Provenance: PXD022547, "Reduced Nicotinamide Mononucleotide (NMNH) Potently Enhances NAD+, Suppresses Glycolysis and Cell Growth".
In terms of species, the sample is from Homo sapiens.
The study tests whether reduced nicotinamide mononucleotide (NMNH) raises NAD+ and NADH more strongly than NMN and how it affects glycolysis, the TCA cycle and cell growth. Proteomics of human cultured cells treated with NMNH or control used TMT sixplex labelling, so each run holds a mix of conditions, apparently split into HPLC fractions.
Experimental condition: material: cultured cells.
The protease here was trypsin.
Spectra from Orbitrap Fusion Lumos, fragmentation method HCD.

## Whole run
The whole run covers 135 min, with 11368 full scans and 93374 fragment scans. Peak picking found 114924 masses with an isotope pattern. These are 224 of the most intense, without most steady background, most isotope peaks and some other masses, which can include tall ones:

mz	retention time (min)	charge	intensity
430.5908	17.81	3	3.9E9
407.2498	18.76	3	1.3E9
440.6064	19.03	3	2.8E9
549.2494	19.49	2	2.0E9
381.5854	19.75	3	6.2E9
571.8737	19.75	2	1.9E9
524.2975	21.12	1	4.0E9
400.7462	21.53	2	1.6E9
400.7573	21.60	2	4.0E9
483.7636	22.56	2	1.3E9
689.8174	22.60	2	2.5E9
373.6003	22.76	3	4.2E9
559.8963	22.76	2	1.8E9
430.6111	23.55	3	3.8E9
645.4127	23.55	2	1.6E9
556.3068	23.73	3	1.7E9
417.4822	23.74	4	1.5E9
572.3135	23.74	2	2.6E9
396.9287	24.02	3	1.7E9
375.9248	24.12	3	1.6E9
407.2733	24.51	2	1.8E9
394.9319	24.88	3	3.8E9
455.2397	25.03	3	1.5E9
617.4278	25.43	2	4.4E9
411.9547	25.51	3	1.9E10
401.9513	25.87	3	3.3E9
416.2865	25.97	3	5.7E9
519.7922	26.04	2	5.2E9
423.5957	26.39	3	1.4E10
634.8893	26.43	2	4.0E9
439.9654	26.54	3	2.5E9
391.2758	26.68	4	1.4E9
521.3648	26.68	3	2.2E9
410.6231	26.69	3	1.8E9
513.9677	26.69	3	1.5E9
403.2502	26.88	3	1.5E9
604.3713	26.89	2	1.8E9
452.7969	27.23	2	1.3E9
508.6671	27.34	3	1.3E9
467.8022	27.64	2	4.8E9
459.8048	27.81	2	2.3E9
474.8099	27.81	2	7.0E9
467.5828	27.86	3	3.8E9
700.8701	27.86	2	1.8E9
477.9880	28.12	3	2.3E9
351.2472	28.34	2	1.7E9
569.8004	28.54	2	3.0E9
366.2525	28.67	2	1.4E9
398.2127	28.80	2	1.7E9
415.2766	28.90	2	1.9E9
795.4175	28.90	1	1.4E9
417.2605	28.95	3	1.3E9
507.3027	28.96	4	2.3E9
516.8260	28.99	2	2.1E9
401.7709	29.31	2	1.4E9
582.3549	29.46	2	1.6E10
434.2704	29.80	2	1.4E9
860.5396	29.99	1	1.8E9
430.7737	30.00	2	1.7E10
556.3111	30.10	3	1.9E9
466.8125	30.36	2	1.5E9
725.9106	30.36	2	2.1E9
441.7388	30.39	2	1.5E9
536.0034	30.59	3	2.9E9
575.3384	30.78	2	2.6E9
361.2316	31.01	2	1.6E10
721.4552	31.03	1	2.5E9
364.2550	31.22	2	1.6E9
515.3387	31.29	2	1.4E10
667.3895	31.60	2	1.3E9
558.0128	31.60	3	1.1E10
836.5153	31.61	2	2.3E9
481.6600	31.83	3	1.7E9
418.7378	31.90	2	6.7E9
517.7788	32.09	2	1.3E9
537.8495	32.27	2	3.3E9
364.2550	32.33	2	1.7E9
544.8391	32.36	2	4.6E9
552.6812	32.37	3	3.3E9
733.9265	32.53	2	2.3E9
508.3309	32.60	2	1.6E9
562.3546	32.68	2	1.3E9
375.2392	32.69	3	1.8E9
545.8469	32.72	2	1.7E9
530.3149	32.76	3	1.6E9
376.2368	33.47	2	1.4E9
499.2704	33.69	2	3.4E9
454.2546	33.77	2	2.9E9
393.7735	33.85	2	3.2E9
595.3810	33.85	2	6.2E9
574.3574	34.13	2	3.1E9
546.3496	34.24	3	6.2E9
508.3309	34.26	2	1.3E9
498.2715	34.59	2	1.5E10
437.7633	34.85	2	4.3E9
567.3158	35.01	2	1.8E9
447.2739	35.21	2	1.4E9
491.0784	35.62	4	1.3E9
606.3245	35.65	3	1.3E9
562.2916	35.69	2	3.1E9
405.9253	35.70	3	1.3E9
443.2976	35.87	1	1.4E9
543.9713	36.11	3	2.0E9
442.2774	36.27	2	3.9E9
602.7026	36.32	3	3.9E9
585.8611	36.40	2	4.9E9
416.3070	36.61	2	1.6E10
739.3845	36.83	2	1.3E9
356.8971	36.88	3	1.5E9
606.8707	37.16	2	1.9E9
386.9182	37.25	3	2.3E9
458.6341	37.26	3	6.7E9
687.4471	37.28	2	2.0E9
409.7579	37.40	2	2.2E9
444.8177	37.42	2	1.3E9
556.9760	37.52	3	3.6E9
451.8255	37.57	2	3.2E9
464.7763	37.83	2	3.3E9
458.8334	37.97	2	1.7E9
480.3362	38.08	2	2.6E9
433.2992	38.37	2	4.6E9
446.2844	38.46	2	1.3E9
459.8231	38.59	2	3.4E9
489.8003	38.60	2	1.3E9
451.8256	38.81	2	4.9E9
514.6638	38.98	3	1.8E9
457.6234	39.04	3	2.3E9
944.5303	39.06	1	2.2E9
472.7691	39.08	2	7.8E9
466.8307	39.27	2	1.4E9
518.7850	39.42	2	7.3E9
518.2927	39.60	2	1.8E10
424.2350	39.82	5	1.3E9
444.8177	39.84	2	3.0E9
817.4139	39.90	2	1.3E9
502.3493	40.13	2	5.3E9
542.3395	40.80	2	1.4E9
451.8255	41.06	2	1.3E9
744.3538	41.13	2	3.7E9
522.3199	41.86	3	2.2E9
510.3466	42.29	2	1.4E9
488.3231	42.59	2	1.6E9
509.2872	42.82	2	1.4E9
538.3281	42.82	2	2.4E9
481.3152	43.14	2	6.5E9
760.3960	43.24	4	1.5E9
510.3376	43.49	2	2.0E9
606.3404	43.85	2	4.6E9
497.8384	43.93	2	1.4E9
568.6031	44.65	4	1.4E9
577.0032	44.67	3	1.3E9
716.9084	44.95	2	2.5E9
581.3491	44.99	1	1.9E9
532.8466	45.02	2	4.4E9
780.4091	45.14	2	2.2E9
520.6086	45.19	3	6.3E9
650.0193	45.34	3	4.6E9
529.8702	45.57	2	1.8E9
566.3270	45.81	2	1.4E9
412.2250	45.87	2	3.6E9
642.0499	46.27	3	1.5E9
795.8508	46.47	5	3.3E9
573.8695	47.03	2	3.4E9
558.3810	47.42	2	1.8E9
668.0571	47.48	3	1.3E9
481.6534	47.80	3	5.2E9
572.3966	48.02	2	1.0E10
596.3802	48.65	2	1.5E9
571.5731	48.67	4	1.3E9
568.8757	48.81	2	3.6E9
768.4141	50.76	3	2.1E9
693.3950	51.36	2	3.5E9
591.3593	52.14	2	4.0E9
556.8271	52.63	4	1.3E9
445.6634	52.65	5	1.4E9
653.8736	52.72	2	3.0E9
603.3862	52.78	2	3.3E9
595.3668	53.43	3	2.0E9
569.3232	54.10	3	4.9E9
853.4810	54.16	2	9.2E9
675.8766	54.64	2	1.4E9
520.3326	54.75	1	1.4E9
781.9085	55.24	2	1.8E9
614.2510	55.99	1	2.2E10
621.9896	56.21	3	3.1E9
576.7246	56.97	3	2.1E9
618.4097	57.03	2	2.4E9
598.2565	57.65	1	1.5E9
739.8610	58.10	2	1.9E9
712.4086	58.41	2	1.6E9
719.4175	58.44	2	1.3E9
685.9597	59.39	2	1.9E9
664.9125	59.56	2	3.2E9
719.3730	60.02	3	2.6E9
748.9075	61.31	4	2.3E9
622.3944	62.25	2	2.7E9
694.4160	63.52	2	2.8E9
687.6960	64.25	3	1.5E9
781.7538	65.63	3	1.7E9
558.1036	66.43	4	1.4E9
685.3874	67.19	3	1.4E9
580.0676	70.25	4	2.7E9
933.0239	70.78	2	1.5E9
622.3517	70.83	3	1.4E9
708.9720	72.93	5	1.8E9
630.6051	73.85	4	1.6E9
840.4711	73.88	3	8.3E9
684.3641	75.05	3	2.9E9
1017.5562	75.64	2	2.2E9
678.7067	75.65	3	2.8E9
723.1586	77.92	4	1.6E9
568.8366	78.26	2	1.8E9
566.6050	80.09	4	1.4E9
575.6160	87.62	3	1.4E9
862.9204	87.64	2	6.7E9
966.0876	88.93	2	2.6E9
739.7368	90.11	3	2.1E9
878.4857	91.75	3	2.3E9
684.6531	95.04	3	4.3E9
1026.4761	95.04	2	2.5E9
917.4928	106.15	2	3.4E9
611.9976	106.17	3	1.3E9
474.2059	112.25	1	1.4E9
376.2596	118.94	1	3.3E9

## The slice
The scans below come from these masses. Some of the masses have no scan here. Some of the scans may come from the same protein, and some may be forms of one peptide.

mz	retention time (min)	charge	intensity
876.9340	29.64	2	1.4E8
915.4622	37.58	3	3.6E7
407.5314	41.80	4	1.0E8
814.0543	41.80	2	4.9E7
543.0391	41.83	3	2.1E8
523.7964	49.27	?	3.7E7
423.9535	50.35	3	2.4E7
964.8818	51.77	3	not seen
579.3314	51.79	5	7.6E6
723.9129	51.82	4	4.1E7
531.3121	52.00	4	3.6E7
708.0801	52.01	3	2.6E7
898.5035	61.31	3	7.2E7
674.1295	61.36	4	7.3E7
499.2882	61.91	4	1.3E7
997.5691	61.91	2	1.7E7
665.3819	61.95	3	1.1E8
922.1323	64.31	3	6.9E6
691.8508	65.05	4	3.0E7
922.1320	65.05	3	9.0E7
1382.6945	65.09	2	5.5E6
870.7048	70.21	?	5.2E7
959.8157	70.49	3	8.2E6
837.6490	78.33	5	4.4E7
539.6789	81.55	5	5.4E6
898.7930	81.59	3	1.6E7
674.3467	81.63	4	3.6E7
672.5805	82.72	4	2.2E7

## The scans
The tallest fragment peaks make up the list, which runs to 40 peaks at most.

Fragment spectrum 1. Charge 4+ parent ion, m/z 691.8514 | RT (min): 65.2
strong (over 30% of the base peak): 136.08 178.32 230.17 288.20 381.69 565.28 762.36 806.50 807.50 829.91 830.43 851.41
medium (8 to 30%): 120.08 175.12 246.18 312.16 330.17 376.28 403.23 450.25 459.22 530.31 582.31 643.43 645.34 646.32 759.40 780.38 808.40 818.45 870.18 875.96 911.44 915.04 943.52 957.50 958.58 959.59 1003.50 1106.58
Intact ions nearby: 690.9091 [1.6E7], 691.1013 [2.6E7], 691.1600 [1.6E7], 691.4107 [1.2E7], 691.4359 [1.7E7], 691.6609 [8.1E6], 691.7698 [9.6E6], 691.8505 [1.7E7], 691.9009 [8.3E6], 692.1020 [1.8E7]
Interpretation: [+229.1629]-GYDQSAYDGK[+229.1629]DYIALNEDLR
Confidence: 0.99
Next best: none found
Annotated peaks:
y(1): 175.12
y(2): 288.20
y(3): 403.23
y(5): 646.32
y(6): 759.40
y(7): 830.43
y(8): 943.52
y(9): 1106.58
y(12)(2+): 818.45
y(13)(2+): 875.96
y(14)(2+): 957.50
b(2): 450.25
b(3): 565.28
b(5): 780.38
b(6): 851.41
b(11)(2+): 829.91
b(12)(2+): 911.44
b(14)(2+): 1003.50
b(5)-H2O: 762.36
DGK[+229.1629] internal: 530.31
DGK[+229.1629]D internal: 645.34
imm(Y): 136.08
tag ion: 230.17

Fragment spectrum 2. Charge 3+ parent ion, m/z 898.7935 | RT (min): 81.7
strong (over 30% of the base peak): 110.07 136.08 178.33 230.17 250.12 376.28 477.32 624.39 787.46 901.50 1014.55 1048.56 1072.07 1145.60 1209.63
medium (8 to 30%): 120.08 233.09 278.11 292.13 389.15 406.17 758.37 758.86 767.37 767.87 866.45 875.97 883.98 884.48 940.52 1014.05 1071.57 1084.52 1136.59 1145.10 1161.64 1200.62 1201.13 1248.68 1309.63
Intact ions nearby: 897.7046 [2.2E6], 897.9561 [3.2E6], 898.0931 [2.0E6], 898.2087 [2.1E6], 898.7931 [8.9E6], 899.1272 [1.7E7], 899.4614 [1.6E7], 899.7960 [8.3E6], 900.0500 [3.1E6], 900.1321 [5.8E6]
Interpretation: NYQFDFLRPQHSLFNYFTK[+229.1629]
Confidence: 0.99
Next best: none found
Annotated peaks:
y(1): 376.28
y(2): 477.32
y(3): 624.39
y(4): 787.46
y(5): 901.50
y(6): 1048.56
y(7): 1161.64
y(8): 1248.68
y(12)(2+): 883.98
y(13)(2+): 940.52
y(14)(2+): 1014.05
y(15)(2+): 1071.57
y(16)(2+): 1145.10
b(2): 278.11
b(3): 406.17
b(8): 1084.52
b(10): 1309.63
b(12)(2+): 767.37
y(5)-NH3: 884.48
y(16)-NH3(2+): 1136.59
y(17)-NH3(2+): 1200.62
b(3)-NH3: 389.15
a(2): 250.12
YQ internal: 292.13
imm(H): 110.07
imm(F): 120.08
imm(Y): 136.08
tag ion: 230.17
b(12)(2+) iso1: 767.87
y(14)(2+) iso1: 1014.55
y(17)-NH3(2+) iso1: 1201.13

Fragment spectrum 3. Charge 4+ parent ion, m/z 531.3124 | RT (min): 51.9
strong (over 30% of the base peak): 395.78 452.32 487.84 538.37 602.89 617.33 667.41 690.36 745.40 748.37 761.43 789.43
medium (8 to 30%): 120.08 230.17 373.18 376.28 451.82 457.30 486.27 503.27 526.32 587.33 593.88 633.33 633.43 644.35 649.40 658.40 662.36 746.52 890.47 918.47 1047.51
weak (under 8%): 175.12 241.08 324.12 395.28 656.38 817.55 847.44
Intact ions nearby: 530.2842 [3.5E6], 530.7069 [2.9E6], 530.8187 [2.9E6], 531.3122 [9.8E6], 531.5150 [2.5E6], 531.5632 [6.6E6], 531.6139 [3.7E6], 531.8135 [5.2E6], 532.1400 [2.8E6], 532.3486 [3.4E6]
Interpretation: RTDIFGVEETAIGK[+229.1629]K[+229.1629]
Confidence: 0.99
Next best: none found
Annotated peaks:
y(1): 376.28
y(3)(2+): 395.78
y(4)(2+): 452.32
y(5)(2+): 487.84
y(6)(2+): 538.37
y(7)(2+): 602.89
y(8)(2+): 667.41
b(3): 373.18
b(4): 486.27
b(5): 633.33
b(6): 690.36
b(7): 789.43
b(8): 918.47
b(9): 1047.51
y(7)-H2O(2+): 593.88
y(8)-H2O(2+): 658.40
a(6): 662.36
a(7): 761.43
a(8): 890.47
imm(F): 120.08
tag ion: 230.17

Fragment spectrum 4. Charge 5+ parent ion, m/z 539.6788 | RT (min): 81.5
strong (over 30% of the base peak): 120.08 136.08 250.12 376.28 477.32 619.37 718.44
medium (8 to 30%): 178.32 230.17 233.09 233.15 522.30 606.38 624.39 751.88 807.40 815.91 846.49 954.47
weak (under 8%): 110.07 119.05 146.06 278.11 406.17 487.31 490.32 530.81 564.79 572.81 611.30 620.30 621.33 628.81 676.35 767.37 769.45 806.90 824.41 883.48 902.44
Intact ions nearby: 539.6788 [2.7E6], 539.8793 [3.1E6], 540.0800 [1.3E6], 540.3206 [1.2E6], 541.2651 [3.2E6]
The same neutral mass as scan 2, in a different charge state and at about the same time. Recurring here: scan 2's b(2), b(3), b(12)(2+), y(1), y(2) and y(3).
Interpretation: NYQFDFLRPQHSLFNYFTK[+229.1629]
Confidence: 0.90
Next best: none found
Annotated peaks:
y(1): 376.28
y(2): 477.32
y(3): 624.39
b(2): 278.11
b(3): 406.17
b(12)(2+): 767.37
b(15)(2+): 954.47
y(3)-H2O: 606.38
y(4)-H2O: 769.45
y(5)-H2O: 883.48
a(2): 250.12
imm(H): 110.07
imm(F): 120.08
imm(Y): 136.08
tag ion: 230.17

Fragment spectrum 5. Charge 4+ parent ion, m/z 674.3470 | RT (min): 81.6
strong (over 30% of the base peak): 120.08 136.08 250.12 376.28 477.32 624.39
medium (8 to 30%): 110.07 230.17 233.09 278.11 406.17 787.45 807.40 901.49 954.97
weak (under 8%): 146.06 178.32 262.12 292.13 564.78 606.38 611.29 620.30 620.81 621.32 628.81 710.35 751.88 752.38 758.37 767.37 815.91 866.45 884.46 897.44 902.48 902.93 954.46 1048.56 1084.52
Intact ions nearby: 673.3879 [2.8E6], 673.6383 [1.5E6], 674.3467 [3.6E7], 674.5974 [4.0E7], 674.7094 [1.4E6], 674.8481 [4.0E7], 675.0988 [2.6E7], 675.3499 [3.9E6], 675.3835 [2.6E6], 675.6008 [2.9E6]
The same neutral mass as scan 2, in a different charge state and at about the same time. Recurring here: that scan's b(8), b(12)(2+), y(1), y(2), y(3), y(4), y(5) and y(6).
Interpretation: NYQFDFLRPQHSLFNYFTK[+229.1629]
Confidence: 0.99
Next best: none found
Annotated peaks:
y(1): 376.28
y(2): 477.32
y(3): 624.39
y(4): 787.45
y(5): 901.49
y(6): 1048.56
b(2): 278.11
b(3): 406.17
b(8): 1084.52
b(12)(2+): 767.37
b(14)(2+): 897.44
b(15)(2+): 954.46
y(3)-H2O: 606.38
y(5)-NH3: 884.46
b(12)-H2O(2+): 758.37
a(2): 250.12
FN internal: 262.12
YQ internal: 292.13
imm(H): 110.07
imm(F): 120.08
imm(Y): 136.08
tag ion: 230.17
b(15)(2+) iso1: 954.97

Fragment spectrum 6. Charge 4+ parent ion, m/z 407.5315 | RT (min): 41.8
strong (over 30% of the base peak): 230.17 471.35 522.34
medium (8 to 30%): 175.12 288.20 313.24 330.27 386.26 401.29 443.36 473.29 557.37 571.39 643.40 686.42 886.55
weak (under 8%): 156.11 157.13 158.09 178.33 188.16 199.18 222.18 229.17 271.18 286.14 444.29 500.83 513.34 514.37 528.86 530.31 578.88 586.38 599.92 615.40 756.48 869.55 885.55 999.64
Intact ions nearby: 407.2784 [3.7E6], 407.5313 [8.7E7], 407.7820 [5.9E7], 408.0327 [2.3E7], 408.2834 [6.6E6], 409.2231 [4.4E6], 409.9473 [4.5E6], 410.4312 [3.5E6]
Interpretation: K[+229.1629]LIK[+229.1629]DGLIIR
Confidence: 0.98
Next best: none found
Annotated peaks:
y(1): 175.12
y(2): 288.20
y(3): 401.29
y(4): 514.37
y(5): 571.39
y(6): 686.42
y(7)(2+): 522.34
y(8)(2+): 578.88
y(8)(3+): 386.26
b(2): 471.35
b(5)(2+): 528.86
b(6)(2+): 557.37
y(1)-NH3: 158.09
y(2)-NH3: 271.18
y(7)-H2O(2+): 513.34
a(1): 330.27
a(2): 443.36
DGL internal: 286.14
K[+229.1629]D internal: 473.29
K[+229.1629]DG internal: 530.31
IK[+229.1629]D internal: 586.38
IK[+229.1629]DG internal: 643.40
tag ion: 230.17

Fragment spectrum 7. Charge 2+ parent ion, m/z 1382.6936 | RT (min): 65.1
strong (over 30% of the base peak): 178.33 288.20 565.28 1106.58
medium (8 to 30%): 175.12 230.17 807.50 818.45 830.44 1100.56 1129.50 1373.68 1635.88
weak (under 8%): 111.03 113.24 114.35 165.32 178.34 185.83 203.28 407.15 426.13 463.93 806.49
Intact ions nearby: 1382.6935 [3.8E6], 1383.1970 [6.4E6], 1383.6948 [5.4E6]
The same neutral mass as scan 1, in a different charge state and at about the same time. Shared peaks include that scan's b(3), y(1), y(2), y(7), y(9) and y(12)(2+).
Interpretation: [+229.1629]-GYDQSAYDGK[+229.1629]DYIALNEDLR
Confidence: 0.90
Next best: none found
Annotated peaks:
y(1): 175.12
y(2): 288.20
y(7): 830.44
y(9): 1106.58
y(12): 1635.88
y(12)(2+): 818.45
y(17)(2+): 1100.56
b(3): 565.28
b(8): 1129.50
precursor-H2O(2+): 1373.68
YDQ internal: 407.15
tag ion: 230.17

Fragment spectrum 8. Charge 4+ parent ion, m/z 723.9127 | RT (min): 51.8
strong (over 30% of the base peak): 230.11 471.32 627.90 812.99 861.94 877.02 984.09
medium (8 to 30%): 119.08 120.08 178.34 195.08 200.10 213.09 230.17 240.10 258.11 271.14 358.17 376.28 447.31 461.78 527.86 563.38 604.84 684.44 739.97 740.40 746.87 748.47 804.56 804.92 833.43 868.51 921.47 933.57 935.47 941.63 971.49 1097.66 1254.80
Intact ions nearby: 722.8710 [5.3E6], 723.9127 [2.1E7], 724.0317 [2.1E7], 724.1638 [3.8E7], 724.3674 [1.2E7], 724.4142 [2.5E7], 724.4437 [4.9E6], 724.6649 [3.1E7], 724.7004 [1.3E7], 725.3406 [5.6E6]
Interpretation: TQQAAQANITLQEQIEAIHK[+229.1629]AK[+229.1629]
Confidence: 0.99
Next best: none found
Annotated peaks:
y(1): 376.28
y(2): 447.31
y(4): 941.63
y(4)(2+): 471.32
y(5)(2+): 527.86
y(6)(2+): 563.38
y(7): 1254.80
y(7)(2+): 627.90
y(8)(2+): 684.44
y(9)(2+): 748.47
y(10)(2+): 812.99
y(11)(2+): 877.02
y(12)(2+): 933.57
y(13)(2+): 984.09
y(15)(2+): 1097.66
b(2): 230.11
b(3): 358.17
y(9)-NH3(2+): 739.97
y(11)-NH3(2+): 868.51
b(2)-NH3: 213.09
QA internal: 200.10
QE-H2O internal: 240.10
QE internal: 258.11
QAA internal: 271.14
tag ion: 230.17

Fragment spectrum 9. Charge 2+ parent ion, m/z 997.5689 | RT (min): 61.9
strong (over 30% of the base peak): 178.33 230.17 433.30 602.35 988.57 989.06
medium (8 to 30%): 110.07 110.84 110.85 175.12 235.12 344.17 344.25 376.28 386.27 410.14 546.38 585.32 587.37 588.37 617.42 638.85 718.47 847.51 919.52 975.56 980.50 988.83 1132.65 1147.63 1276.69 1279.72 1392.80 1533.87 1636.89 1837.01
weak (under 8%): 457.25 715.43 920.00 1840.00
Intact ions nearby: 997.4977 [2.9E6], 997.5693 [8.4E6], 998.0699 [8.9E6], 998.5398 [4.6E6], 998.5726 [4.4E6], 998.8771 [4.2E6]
Interpretation: [+229.1629]-RTDIFGVEETAIGK[+229.1629]
Confidence: 0.99
Next best: none found
Annotated peaks:
y(1): 376.28
y(2): 433.30
y(3): 546.38
y(4): 617.42
y(5): 718.47
y(6): 847.51
y(9): 1132.65
y(10): 1279.72
y(11): 1392.80
b(1): 386.27
b(3): 602.35
b(4): 715.43
b(6): 919.52
b(8): 1147.63
b(9)(2+): 638.85
b(3)-NH3: 585.32
precursor-H2O(2+): 988.57
precursor-NH3(2+): 989.06
tag ion: 230.17

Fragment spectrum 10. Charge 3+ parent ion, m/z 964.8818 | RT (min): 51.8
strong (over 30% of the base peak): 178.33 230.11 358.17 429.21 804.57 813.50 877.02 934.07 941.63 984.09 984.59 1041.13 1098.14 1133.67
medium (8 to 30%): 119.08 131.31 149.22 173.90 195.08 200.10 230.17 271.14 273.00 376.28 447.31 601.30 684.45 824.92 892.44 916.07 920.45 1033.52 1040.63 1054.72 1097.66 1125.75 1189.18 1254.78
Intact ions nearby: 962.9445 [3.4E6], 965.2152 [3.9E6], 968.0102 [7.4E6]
Same neutral mass as scan 8, at another charge and at about the same time. Shared peaks include scan 8's y(1), y(2), y(4), y(7), y(8)(2+), y(11)(2+), y(13)(2+) and y(15)(2+).
Interpretation: TQQAAQANITLQEQIEAIHK[+229.1629]AK[+229.1629]
Confidence: 0.99
Next best: none found
Annotated peaks:
y(1): 376.28
y(2): 447.31
y(3): 804.57
y(4): 941.63
y(5): 1054.72
y(6): 1125.75
y(7): 1254.78
y(8)(2+): 684.45
y(11)(2+): 877.02
y(13)(2+): 984.09
y(14)(2+): 1040.63
y(15)(2+): 1097.66
b(2): 230.11
b(3): 358.17
b(4): 429.21
QA internal: 200.10
QAA internal: 271.14
tag ion: 230.17
y(13)(2+) iso1: 984.59

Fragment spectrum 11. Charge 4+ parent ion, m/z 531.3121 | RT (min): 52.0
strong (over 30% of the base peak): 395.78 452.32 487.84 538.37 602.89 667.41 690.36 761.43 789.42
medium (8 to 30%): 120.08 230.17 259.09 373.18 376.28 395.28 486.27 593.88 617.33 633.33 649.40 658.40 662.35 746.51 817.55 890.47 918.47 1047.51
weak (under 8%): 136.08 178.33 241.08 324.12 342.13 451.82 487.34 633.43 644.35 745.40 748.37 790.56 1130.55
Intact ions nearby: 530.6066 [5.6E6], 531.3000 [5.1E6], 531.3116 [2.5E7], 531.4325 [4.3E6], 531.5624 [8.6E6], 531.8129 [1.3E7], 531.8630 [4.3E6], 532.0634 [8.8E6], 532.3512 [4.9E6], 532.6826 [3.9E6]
Same precursor as scan 3 and at about the same time. Shared peaks include scan 3's b(9), y(1), y(3)(2+), y(4)(2+), y(5)(2+), y(6)(2+), y(7)(2+) and y(8)(2+).
Interpretation: RTDIFGVEETAIGK[+229.1629]K[+229.1629]
Confidence: 0.99
Next best: none found
Annotated peaks:
y(1): 376.28
y(3): 790.56
y(3)(2+): 395.78
y(4)(2+): 452.32
y(5)(2+): 487.84
y(6)(2+): 538.37
y(7)(2+): 602.89
y(8)(2+): 667.41
b(3): 373.18
b(4): 486.27
b(5): 633.33
b(6): 690.36
b(7): 789.42
b(8): 918.47
b(9): 1047.51
y(7)-H2O(2+): 593.88
y(8)-H2O(2+): 658.40
b(10)-H2O: 1130.55
a(7): 761.43
a(8): 890.47
EE-H2O internal: 241.08
EE internal: 259.09
imm(F): 120.08
tag ion: 230.17

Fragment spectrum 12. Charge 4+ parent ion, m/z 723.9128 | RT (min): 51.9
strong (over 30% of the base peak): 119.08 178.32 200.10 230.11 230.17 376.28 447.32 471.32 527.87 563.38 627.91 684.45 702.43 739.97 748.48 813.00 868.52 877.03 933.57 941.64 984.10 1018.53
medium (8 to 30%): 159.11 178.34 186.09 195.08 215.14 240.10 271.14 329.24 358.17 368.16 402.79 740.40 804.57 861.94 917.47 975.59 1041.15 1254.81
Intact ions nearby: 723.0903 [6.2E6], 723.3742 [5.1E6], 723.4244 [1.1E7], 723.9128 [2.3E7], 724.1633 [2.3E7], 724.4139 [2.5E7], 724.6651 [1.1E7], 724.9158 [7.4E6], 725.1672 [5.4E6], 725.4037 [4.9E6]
The same precursor as scan 8 and at about the same time. Recurring here: scan 8's y(7), y(7)(2+), y(8)(2+), y(9)(2+), y(10)(2+), y(11)(2+), y(12)(2+) and y(13)(2+).
Interpretation: TQQAAQANITLQEQIEAIHK[+229.1629]AK[+229.1629]
Confidence: 0.99
Next best: none found
Annotated peaks:
y(1): 376.28
y(2): 447.32
y(3): 804.57
y(3)(2+): 402.79
y(4): 941.64
y(4)(2+): 471.32
y(5)(2+): 527.87
y(6)(2+): 563.38
y(7): 1254.81
y(7)(2+): 627.91
y(8)(2+): 684.45
y(9)(2+): 748.48
y(10)(2+): 813.00
y(11)(2+): 877.03
y(12)(2+): 933.57
y(13)(2+): 984.10
b(2): 230.11
b(3): 358.17
y(9)-NH3(2+): 739.97
y(11)-NH3(2+): 868.52
y(13)-NH3(2+): 975.59
AN internal: 186.09
QA internal: 200.10
IT internal: 215.14
QAA internal: 271.14
tag ion: 230.17

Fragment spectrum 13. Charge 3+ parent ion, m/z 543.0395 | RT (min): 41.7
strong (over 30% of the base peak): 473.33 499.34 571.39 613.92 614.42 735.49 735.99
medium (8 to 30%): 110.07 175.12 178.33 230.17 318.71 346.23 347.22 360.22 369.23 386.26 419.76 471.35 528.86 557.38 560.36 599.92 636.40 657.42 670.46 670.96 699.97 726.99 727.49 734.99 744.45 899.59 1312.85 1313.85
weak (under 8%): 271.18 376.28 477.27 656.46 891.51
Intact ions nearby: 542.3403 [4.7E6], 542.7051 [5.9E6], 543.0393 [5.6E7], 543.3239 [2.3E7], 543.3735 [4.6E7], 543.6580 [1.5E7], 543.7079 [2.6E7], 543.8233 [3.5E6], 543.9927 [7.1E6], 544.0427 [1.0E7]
Interpretation: K[+229.1629]LIK[+229.1629]DGLIIR
Confidence: 0.45
Next best: [+229.1629]-KLIK[+229.1629]DGLIIR (prob. 0.40)
Annotated peaks (best match):
y(1): 175.12
y(5): 571.39
y(8)(3+): 386.26
b(2): 471.35
b(5)(2+): 528.86
b(6)(2+): 557.38
b(7)(2+): 613.92
b(8)(2+): 670.46
y(2)-NH3: 271.18
tag ion: 230.17
b(7)(2+) iso1: 614.42
b(8)(2+) iso1: 670.96

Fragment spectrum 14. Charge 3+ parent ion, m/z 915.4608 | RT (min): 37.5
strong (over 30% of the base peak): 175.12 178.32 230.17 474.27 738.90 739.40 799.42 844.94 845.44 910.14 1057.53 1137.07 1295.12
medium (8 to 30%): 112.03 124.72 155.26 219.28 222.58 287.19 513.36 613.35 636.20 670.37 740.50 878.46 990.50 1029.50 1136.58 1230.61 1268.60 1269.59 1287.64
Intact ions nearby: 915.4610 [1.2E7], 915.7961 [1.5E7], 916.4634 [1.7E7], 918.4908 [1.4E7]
Interpretation: [+229.1629]-GPSAAGEQEPDK[+229.1629]ESGASVDEVAR
Confidence: 0.90
Next best: none found
Annotated peaks:
y(1): 175.12
y(4): 474.27
y(10): 990.50
y(12)(2+): 738.90
y(14)(2+): 844.94
b(1): 287.19
b(5): 613.35
b(6): 670.37
b(7): 799.42
b(11): 1268.60
y(17)-NH3(2+): 1029.50
y(18)-H2O(2+): 1057.53
tag ion: 230.17
y(14)(2+) iso1: 845.44

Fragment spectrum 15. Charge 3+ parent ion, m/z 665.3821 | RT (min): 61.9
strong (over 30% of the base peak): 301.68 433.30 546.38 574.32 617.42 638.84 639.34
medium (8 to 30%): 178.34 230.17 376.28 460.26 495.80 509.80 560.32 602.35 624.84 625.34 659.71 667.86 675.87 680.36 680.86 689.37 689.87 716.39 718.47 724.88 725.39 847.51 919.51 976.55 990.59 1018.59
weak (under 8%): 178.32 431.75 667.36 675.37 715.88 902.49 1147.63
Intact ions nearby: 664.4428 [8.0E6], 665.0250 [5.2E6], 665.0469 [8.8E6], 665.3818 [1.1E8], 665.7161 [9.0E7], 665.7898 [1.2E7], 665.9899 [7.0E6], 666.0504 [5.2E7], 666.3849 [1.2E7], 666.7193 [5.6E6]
Same neutral mass as scan 9, at another charge and at about the same time. Recurring here: scan 9's b(8), b(9)(2+), y(1), y(2), y(3), y(4), y(5) and y(6).
Interpretation: [+229.1629]-RTDIFGVEETAIGK[+229.1629]
Confidence: 0.99
Next best: none found
Annotated peaks:
y(1): 376.28
y(2): 433.30
y(3): 546.38
y(4): 617.42
y(5): 718.47
y(6): 847.51
y(7): 976.55
b(3): 602.35
b(3)(2+): 301.68
b(5)(2+): 431.75
b(6): 919.51
b(6)(2+): 460.26
b(7): 1018.59
b(7)(2+): 509.80
b(8): 1147.63
b(8)(2+): 574.32
b(9)(2+): 638.84
b(10)(2+): 689.37
b(11)(2+): 724.88
b(6)-NH3: 902.49
b(10)-H2O(2+): 680.36
b(11)-H2O(2+): 715.88
a(7): 990.59
precursor-NH3(3+): 659.71
tag ion: 230.17
b(9)(2+) iso1: 639.34
b(10)-H2O(2+) iso1: 680.86
b(10)(2+) iso1: 689.87
b(11)-H2O(2+) iso1: 716.39
b(11)(2+) iso1: 725.39

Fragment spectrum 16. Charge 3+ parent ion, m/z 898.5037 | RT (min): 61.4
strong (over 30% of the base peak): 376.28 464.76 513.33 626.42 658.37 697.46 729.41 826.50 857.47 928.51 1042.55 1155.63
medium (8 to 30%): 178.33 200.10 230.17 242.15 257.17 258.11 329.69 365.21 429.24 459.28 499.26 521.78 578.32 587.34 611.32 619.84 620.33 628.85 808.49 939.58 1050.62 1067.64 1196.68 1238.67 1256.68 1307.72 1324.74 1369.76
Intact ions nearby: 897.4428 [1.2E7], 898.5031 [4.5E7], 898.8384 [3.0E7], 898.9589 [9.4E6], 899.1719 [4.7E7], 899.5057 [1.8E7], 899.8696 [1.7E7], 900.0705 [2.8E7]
Interpretation: [+229.1629]-TQQAAQANITLQEQIEAIHK[+229.1629]
Confidence: 0.99
Next best: none found
Annotated peaks:
y(1): 376.28
y(2): 513.33
y(2)(2+): 257.17
y(3): 626.42
y(4): 697.46
y(5): 826.50
y(6): 939.58
y(7): 1067.64
y(8): 1196.68
y(9): 1324.74
b(2): 459.28
b(3): 587.34
b(4): 658.37
b(5): 729.41
b(6): 857.47
b(7): 928.51
b(8): 1042.55
b(9): 1155.63
b(10): 1256.68
b(11): 1369.76
y(5)-H2O: 808.49
y(7)-NH3: 1050.62
y(9)-NH3: 1307.72
b(10)-H2O: 1238.67
QA internal: 200.10
LQ internal: 242.15
QE internal: 258.11
tag ion: 230.17

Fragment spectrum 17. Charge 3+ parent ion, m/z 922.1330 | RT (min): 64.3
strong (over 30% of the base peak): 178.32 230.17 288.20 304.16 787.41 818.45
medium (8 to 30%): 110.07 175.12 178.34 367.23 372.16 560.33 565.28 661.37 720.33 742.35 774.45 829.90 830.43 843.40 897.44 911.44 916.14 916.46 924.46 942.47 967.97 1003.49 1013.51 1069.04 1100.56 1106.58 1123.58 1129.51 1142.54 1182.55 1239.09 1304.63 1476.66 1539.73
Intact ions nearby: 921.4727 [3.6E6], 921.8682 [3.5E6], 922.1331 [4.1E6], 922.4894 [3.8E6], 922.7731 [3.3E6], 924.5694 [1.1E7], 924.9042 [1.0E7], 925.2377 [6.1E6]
Same neutral mass as scan 1, in a different charge state. Recurring here: scan 1's b(11)(2+), b(12)(2+), b(14)(2+), y(1), y(2), y(7), y(9) and y(12)(2+).
Interpretation: [+229.1629]-GYDQSAYDGK[+229.1629]DYIALNEDLR
Confidence: 0.90
Next best: none found
Annotated peaks:
y(1): 175.12
y(2): 288.20
y(7): 830.43
y(9): 1106.58
y(12)(2+): 818.45
y(17)(2+): 1100.56
b(3): 565.28
b(8): 1129.51
b(11)(2+): 829.90
b(12)(2+): 911.44
b(13)(2+): 967.97
b(14)(2+): 1003.49
b(18)(2+): 1239.09
precursor-H2O(3+): 916.14
precursor-NH3(3+): 916.46
tag ion: 230.17

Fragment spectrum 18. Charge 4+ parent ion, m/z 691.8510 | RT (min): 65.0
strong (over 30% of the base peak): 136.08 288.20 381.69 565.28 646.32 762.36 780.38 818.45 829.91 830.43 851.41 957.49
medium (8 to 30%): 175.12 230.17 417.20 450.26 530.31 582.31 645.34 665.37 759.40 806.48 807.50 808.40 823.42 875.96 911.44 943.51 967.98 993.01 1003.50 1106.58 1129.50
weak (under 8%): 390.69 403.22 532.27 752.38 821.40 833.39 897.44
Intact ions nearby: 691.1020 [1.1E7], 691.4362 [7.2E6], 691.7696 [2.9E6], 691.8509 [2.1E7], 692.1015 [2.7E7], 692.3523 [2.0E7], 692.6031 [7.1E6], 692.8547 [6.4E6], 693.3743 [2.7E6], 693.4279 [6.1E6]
Same precursor as scan 1 and at about the same time. Recurring here: scan 1's y(2), y(3), y(5), y(6), y(9), y(12)(2+), y(13)(2+) and y(14)(2+).
Interpretation: [+229.1629]-GYDQSAYDGK[+229.1629]DYIALNEDLR
Confidence: 0.99
Next best: none found
Annotated peaks:
y(1): 175.12
y(2): 288.20
y(3): 403.22
y(4): 532.27
y(5): 646.32
y(6): 759.40
y(9): 1106.58
y(12)(2+): 818.45
y(13)(2+): 875.96
y(14)(2+): 957.49
y(15)(2+): 993.01
b(2): 450.26
b(3): 565.28
b(6): 851.41
b(8): 1129.50
b(11)(2+): 829.91
b(12)(2+): 911.44
b(13)(2+): 967.98
b(14)(2+): 1003.50
b(5)-H2O: 762.36
b(6)-H2O: 833.39
b(11)-NH3(2+): 821.40
a(6): 823.42
DGK[+229.1629] internal: 530.31
DGK[+229.1629]D internal: 645.34
imm(Y): 136.08
tag ion: 230.17

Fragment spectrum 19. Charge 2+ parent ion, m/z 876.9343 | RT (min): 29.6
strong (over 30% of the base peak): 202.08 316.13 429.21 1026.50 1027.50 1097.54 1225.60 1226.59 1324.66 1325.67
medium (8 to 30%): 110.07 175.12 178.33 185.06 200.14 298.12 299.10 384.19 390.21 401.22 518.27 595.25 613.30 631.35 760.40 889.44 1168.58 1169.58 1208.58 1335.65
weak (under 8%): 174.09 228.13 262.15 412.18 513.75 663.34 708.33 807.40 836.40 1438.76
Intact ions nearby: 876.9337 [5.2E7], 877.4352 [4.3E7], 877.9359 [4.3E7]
Interpretation: no peptide assigned

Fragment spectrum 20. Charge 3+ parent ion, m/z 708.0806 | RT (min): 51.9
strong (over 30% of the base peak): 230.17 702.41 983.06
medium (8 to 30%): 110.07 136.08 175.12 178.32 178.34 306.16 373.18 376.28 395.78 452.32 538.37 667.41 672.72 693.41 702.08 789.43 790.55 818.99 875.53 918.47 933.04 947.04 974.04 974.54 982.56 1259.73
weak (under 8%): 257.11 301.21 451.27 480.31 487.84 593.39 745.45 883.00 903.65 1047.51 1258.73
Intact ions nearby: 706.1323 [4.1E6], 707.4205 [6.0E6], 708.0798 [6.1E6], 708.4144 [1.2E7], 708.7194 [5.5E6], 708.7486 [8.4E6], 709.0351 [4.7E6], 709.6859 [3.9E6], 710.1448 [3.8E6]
Same neutral mass as scan 3, in a different charge state and at about the same time. Recurring here: that scan's b(8), b(9), y(1), y(3)(2+), y(4)(2+), y(5)(2+), y(6)(2+) and y(8)(2+).
Interpretation: RTDIFGVEETAIGK[+229.1629]K[+229.1629]
Confidence: 0.99
Next best: none found
Annotated peaks:
y(1): 376.28
y(3): 790.55
y(3)(2+): 395.78
y(4): 903.65
y(4)(2+): 452.32
y(5)(2+): 487.84
y(6)(2+): 538.37
y(8)(2+): 667.41
y(10)(2+): 745.45
y(11)(2+): 818.99
y(12)(2+): 875.53
y(13)(2+): 933.04
b(3): 373.18
b(7): 789.43
b(8): 918.47
b(9): 1047.51
precursor-H2O(3+): 702.08
precursor-NH3(3+): 702.41
tag ion: 230.17

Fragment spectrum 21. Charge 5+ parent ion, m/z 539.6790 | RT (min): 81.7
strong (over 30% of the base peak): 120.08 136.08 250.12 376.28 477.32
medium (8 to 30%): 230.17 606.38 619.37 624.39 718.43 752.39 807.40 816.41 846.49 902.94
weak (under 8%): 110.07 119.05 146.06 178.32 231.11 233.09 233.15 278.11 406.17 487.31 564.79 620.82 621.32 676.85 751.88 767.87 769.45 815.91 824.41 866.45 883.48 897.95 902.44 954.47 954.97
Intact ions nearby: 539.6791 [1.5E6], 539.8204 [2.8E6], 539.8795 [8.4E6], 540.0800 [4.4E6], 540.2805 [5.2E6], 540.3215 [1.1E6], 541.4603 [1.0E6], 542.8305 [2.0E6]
The same neutral mass as scan 2, at another charge and at about the same time. Recurring here: scan 2's b(2), b(3), y(1), y(2) and y(3).
Interpretation: NYQFDFLRPQHSLFNYFTK[+229.1629]
Confidence: 0.90
Next best: none found
Annotated peaks:
y(1): 376.28
y(2): 477.32
y(3): 624.39
b(2): 278.11
b(3): 406.17
b(15)(2+): 954.47
y(3)-H2O: 606.38
y(4)-H2O: 769.45
a(2): 250.12
imm(H): 110.07
imm(F): 120.08
imm(Y): 136.08
tag ion: 230.17
b(15)(2+) iso1: 954.97

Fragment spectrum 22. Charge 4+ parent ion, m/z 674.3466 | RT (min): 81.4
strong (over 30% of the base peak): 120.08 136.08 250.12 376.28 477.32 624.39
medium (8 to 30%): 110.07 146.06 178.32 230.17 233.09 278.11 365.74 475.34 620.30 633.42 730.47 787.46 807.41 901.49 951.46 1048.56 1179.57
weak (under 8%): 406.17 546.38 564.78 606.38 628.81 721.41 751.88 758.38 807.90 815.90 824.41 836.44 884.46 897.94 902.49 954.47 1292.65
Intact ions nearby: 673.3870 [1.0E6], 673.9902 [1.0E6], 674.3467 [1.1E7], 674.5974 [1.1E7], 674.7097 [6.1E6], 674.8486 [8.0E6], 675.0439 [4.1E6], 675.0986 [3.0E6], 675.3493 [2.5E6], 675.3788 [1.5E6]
Same neutral mass as scan 4, in a different charge state and at about the same time. Recurring here: that scan's b(2), b(3), b(15)(2+), y(1), y(2) and y(3).
Interpretation: NYQFDFLRPQHSLFNYFTK[+229.1629]
Confidence: 0.90
Next best: none found
Annotated peaks:
y(1): 376.28
y(2): 477.32
y(3): 624.39
y(4): 787.46
y(5): 901.49
y(6): 1048.56
b(2): 278.11
b(3): 406.17
b(15)(2+): 954.47
y(3)-H2O: 606.38
y(5)-NH3: 884.46
a(2): 250.12
imm(H): 110.07
imm(F): 120.08
imm(Y): 136.08
tag ion: 230.17

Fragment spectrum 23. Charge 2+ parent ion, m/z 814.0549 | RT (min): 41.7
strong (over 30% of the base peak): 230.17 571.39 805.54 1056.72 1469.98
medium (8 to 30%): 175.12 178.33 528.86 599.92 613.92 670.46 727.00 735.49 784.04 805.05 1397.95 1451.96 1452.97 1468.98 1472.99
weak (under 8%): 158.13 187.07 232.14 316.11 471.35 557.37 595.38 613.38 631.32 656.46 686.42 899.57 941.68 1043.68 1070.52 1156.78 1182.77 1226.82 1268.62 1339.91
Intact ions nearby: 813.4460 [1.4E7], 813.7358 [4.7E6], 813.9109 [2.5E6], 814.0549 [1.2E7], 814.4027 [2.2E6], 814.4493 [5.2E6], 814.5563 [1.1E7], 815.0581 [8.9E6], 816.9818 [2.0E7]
Same neutral mass as scan 6, in a different charge state and at about the same time. Recurring here: scan 6's b(2), b(5)(2+), b(6)(2+), y(1), y(5) and y(6).
Interpretation: K[+229.1629]LIK[+229.1629]DGLIIR
Confidence: 0.50
Next best: [+229.1629]-KLIK[+229.1629]DGLIIR (prob. 0.45)
Annotated peaks (best match):
y(1): 175.12
y(5): 571.39
y(6): 686.42
y(7): 1043.68
y(8): 1156.78
b(2): 471.35
b(4): 941.68
b(5): 1056.72
b(5)(2+): 528.86
b(6)(2+): 557.37
b(7): 1226.82
b(7)(2+): 613.92
b(8): 1339.91
b(8)(2+): 670.46
b(9)(2+): 727.00
precursor-H2O(2+): 805.05
precursor-NH3(2+): 805.54
tag ion: 230.17

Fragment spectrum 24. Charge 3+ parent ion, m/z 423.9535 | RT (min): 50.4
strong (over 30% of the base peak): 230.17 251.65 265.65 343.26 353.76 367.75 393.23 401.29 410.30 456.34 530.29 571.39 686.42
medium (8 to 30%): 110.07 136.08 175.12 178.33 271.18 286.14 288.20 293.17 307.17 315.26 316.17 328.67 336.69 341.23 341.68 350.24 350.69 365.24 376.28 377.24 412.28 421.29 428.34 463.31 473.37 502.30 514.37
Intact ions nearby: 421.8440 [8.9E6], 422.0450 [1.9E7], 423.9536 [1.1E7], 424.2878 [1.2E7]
Relative to scan 6, this peptide measures about 357.26 Da lighter. The peaks in common include that scan's y(1), y(2), y(3), y(4), y(5) and y(6). Shifted by that mass, divided by the ion's charge: that scan's b(5)(2+) to 350.24 (b(4)(2+) here).
Interpretation: LIK[+229.1629]DGLIIR
Confidence: 0.99
Next best: none found
Annotated peaks:
y(1): 175.12
y(2): 288.20
y(3): 401.29
y(4): 514.37
y(5): 571.39
y(6): 686.42
b(4)(2+): 350.24
y(2)-NH3: 271.18
b(4)-H2O(2+): 341.23
tag ion: 230.17

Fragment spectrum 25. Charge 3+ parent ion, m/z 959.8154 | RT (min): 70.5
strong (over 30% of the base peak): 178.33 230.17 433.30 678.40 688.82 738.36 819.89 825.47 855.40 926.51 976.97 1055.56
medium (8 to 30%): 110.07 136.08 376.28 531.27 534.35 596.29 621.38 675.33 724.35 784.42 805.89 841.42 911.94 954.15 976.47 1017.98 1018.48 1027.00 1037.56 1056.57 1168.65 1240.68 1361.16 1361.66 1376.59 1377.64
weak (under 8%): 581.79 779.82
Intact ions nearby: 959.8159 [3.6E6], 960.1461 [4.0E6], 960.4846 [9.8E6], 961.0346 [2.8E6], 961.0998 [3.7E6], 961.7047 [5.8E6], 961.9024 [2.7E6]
Interpretation: [+229.1629]-GGEATRMEEGEVYAIETFGSTGK[+229.1629]
Confidence: 0.99
Next best: none found
Annotated peaks:
y(1): 376.28
y(2): 433.30
y(3): 534.35
y(4): 621.38
y(5): 678.40
y(6): 825.47
y(7): 926.51
y(8): 1055.56
y(9): 1168.65
b(8)(2+): 531.27
b(11)(2+): 688.82
b(12)(2+): 738.36
b(13)(2+): 819.89
b(14)(2+): 855.40
b(15)(2+): 911.94
b(16)(2+): 976.47
b(17)(2+): 1027.00
y(8)-H2O: 1037.56
b(6)-NH3: 784.42
b(17)-H2O(2+): 1017.98
b(17)-NH3(2+): 1018.48
precursor-NH3(3+): 954.15
imm(Y): 136.08
tag ion: 230.17
b(16)(2+) iso1: 976.97

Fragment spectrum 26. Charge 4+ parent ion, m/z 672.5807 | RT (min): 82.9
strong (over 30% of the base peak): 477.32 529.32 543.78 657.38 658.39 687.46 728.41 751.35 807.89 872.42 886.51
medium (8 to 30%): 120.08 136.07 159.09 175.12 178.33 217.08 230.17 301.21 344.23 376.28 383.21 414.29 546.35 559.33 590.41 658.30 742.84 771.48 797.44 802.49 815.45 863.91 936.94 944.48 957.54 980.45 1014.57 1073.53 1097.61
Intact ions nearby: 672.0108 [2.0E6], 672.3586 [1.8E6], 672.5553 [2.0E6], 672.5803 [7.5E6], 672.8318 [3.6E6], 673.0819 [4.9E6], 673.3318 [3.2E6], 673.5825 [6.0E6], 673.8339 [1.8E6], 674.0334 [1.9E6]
Interpretation: [+229.1629]-ALDQASEEIWNDFREAAEAHR
Confidence: 0.99
Next best: none found
Annotated peaks:
y(1): 175.12
y(3): 383.21
y(9)(2+): 543.78
y(11)(2+): 658.30
y(12)(2+): 751.35
y(13)(2+): 807.89
y(14)(2+): 872.42
y(15)(2+): 936.94
y(16)(2+): 980.45
b(1): 301.21
b(2): 414.29
b(3): 529.32
b(4): 657.38
b(5): 728.41
b(6): 815.45
b(7): 944.48
b(8): 1073.53
y(12)-NH3(2+): 742.84
b(6)-H2O: 797.44
SE internal: 217.08
imm(F): 120.08
imm(W): 159.09
tag ion: 230.17

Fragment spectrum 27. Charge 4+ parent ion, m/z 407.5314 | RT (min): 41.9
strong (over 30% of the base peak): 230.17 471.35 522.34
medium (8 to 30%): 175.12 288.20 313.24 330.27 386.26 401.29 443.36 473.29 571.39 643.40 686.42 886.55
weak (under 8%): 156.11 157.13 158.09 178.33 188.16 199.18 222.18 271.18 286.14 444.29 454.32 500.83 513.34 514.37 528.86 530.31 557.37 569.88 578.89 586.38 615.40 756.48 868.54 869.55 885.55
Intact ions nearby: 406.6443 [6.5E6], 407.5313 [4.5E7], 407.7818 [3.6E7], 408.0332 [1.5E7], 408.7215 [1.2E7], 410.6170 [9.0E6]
Same precursor as scan 6 and at about the same time. The peaks in common include that scan's y(2), y(3), y(4), y(5), y(6), y(7)(2+), y(8)(2+) and y(8)(3+).
Interpretation: K[+229.1629]LIK[+229.1629]DGLIIR
Confidence: 0.95
Next best: none found
Annotated peaks:
y(1): 175.12
y(2): 288.20
y(3): 401.29
y(4): 514.37
y(5): 571.39
y(6): 686.42
y(7)(2+): 522.34
y(8)(2+): 578.89
y(8)(3+): 386.26
b(2): 471.35
b(5)(2+): 528.86
b(6)(2+): 557.37
y(1)-NH3: 158.09
y(2)-NH3: 271.18
y(7)-H2O(2+): 513.34
y(8)-H2O(2+): 569.88
b(2)-NH3: 454.32
a(1): 330.27
a(2): 443.36
DGL internal: 286.14
K[+229.1629]D internal: 473.29
K[+229.1629]DG internal: 530.31
IK[+229.1629]D internal: 586.38
IK[+229.1629]DG internal: 643.40
tag ion: 230.17

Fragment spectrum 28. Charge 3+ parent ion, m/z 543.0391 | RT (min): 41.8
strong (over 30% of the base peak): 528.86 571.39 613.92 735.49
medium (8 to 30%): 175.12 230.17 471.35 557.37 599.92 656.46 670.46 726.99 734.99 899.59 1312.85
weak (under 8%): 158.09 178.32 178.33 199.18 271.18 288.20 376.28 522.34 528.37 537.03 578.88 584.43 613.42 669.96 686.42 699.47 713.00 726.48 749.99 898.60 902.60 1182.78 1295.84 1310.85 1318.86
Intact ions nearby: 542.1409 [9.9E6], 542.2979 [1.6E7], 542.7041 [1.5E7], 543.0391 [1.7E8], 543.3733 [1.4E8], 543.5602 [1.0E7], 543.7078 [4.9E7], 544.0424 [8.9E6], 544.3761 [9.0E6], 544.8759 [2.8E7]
Same neutral mass as scan 27, at another charge and at about the same time. A modification may sit on another residue here, which would move the fragments between the two sites. Recurring here: scan 27's b(5)(2+), b(6)(2+), y(1), y(2), y(5), y(6), y(7)(2+) and y(8)(2+).
Interpretation: [+229.1629]-KLIK[+229.1629]DGLIIR
Confidence: 0.75
Next best: K[+229.1629]LIK[+229.1629]DGLIIR (prob. 0.25)
Annotated peaks (best match):
y(1): 175.12
y(2): 288.20
y(5): 571.39
y(6): 686.42
y(7)(2+): 522.34
y(8)(2+): 578.88
b(2): 471.35
b(3): 584.43
b(5)(2+): 528.86
b(6)(2+): 557.37
b(7)(2+): 613.92
b(8)(2+): 670.46
y(1)-NH3: 158.09
y(2)-NH3: 271.18
precursor-H2O(3+): 537.03
tag ion: 230.17

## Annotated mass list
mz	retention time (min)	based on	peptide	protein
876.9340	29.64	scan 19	unassigned	-
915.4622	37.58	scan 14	[+229.1629]-GPSAAGEQEPDK[+229.1629]ESGASVDEVAR	METAP2
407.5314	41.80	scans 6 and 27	K[+229.1629]LIK[+229.1629]DGLIIR	RPL19
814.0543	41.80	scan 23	K[+229.1629]LIK[+229.1629]DGLIIR (site uncertain)	RPL19
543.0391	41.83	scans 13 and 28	[+229.1629]-KLIK[+229.1629]DGLIIR (site uncertain)	RPL19
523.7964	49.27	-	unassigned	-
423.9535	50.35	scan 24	LIK[+229.1629]DGLIIR	RPL19
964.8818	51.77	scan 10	TQQAAQANITLQEQIEAIHK[+229.1629]AK[+229.1629]	SF3A1
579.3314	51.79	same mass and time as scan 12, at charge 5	TQQAAQANITLQEQIEAIHK[+229.1629]AK[+229.1629]	SF3A1
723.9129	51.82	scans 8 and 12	TQQAAQANITLQEQIEAIHK[+229.1629]AK[+229.1629]	SF3A1
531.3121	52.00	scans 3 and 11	RTDIFGVEETAIGK[+229.1629]K[+229.1629]	SF3A1
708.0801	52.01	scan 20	RTDIFGVEETAIGK[+229.1629]K[+229.1629]	SF3A1
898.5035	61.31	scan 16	[+229.1629]-TQQAAQANITLQEQIEAIHK[+229.1629]	SF3A1
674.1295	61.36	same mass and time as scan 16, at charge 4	[+229.1629]-TQQAAQANITLQEQIEAIHK[+229.1629]	SF3A1
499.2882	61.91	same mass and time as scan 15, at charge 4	[+229.1629]-RTDIFGVEETAIGK[+229.1629]	SF3A1
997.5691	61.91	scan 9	[+229.1629]-RTDIFGVEETAIGK[+229.1629]	SF3A1
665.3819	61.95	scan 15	[+229.1629]-RTDIFGVEETAIGK[+229.1629]	SF3A1
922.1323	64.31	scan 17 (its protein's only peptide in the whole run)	[+229.1629]-GYDQSAYDGK[+229.1629]DYIALNEDLR	HLA-C (rests on one peptide)
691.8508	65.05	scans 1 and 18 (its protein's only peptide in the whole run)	[+229.1629]-GYDQSAYDGK[+229.1629]DYIALNEDLR	HLA-C (rests on one peptide)
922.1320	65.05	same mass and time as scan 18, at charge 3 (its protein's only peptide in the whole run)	[+229.1629]-GYDQSAYDGK[+229.1629]DYIALNEDLR	HLA-C (rests on one peptide)
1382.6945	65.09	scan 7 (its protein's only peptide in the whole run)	[+229.1629]-GYDQSAYDGK[+229.1629]DYIALNEDLR	HLA-C (rests on one peptide)
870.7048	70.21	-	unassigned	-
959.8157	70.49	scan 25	[+229.1629]-GGEATRMEEGEVYAIETFGSTGK[+229.1629]	METAP2
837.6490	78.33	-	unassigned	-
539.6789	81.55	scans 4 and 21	NYQFDFLRPQHSLFNYFTK[+229.1629]	SF3A1
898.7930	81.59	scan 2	NYQFDFLRPQHSLFNYFTK[+229.1629]	SF3A1
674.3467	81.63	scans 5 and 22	NYQFDFLRPQHSLFNYFTK[+229.1629]	SF3A1
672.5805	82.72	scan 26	[+229.1629]-ALDQASEEIWNDFREAAEAHR	METAP2

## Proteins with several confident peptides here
- Scans 2, 3, 4, 5, 8, 9, 10, 11, 12, 15, 16, 20, 21 and 22: 5 peptides of Splicing factor 3A subunit 1 (SF3A1, Q15459). These scans cover residues 192-210, 473-487 and 512-533 of its 793 residues.
- Scans 6, 13, 23, 24, 27 and 28: 2 peptides of Large ribosomal subunit protein eL19 (RPL19, P84098). These scans cover residues 43-52 of its 196 residues.
- Scans 14, 25 and 26: 3 peptides of Methionine aminopeptidase 2 (METAP2, P50579). These scans cover residues 47-69, 157-177 and 349-371 of its 478 residues.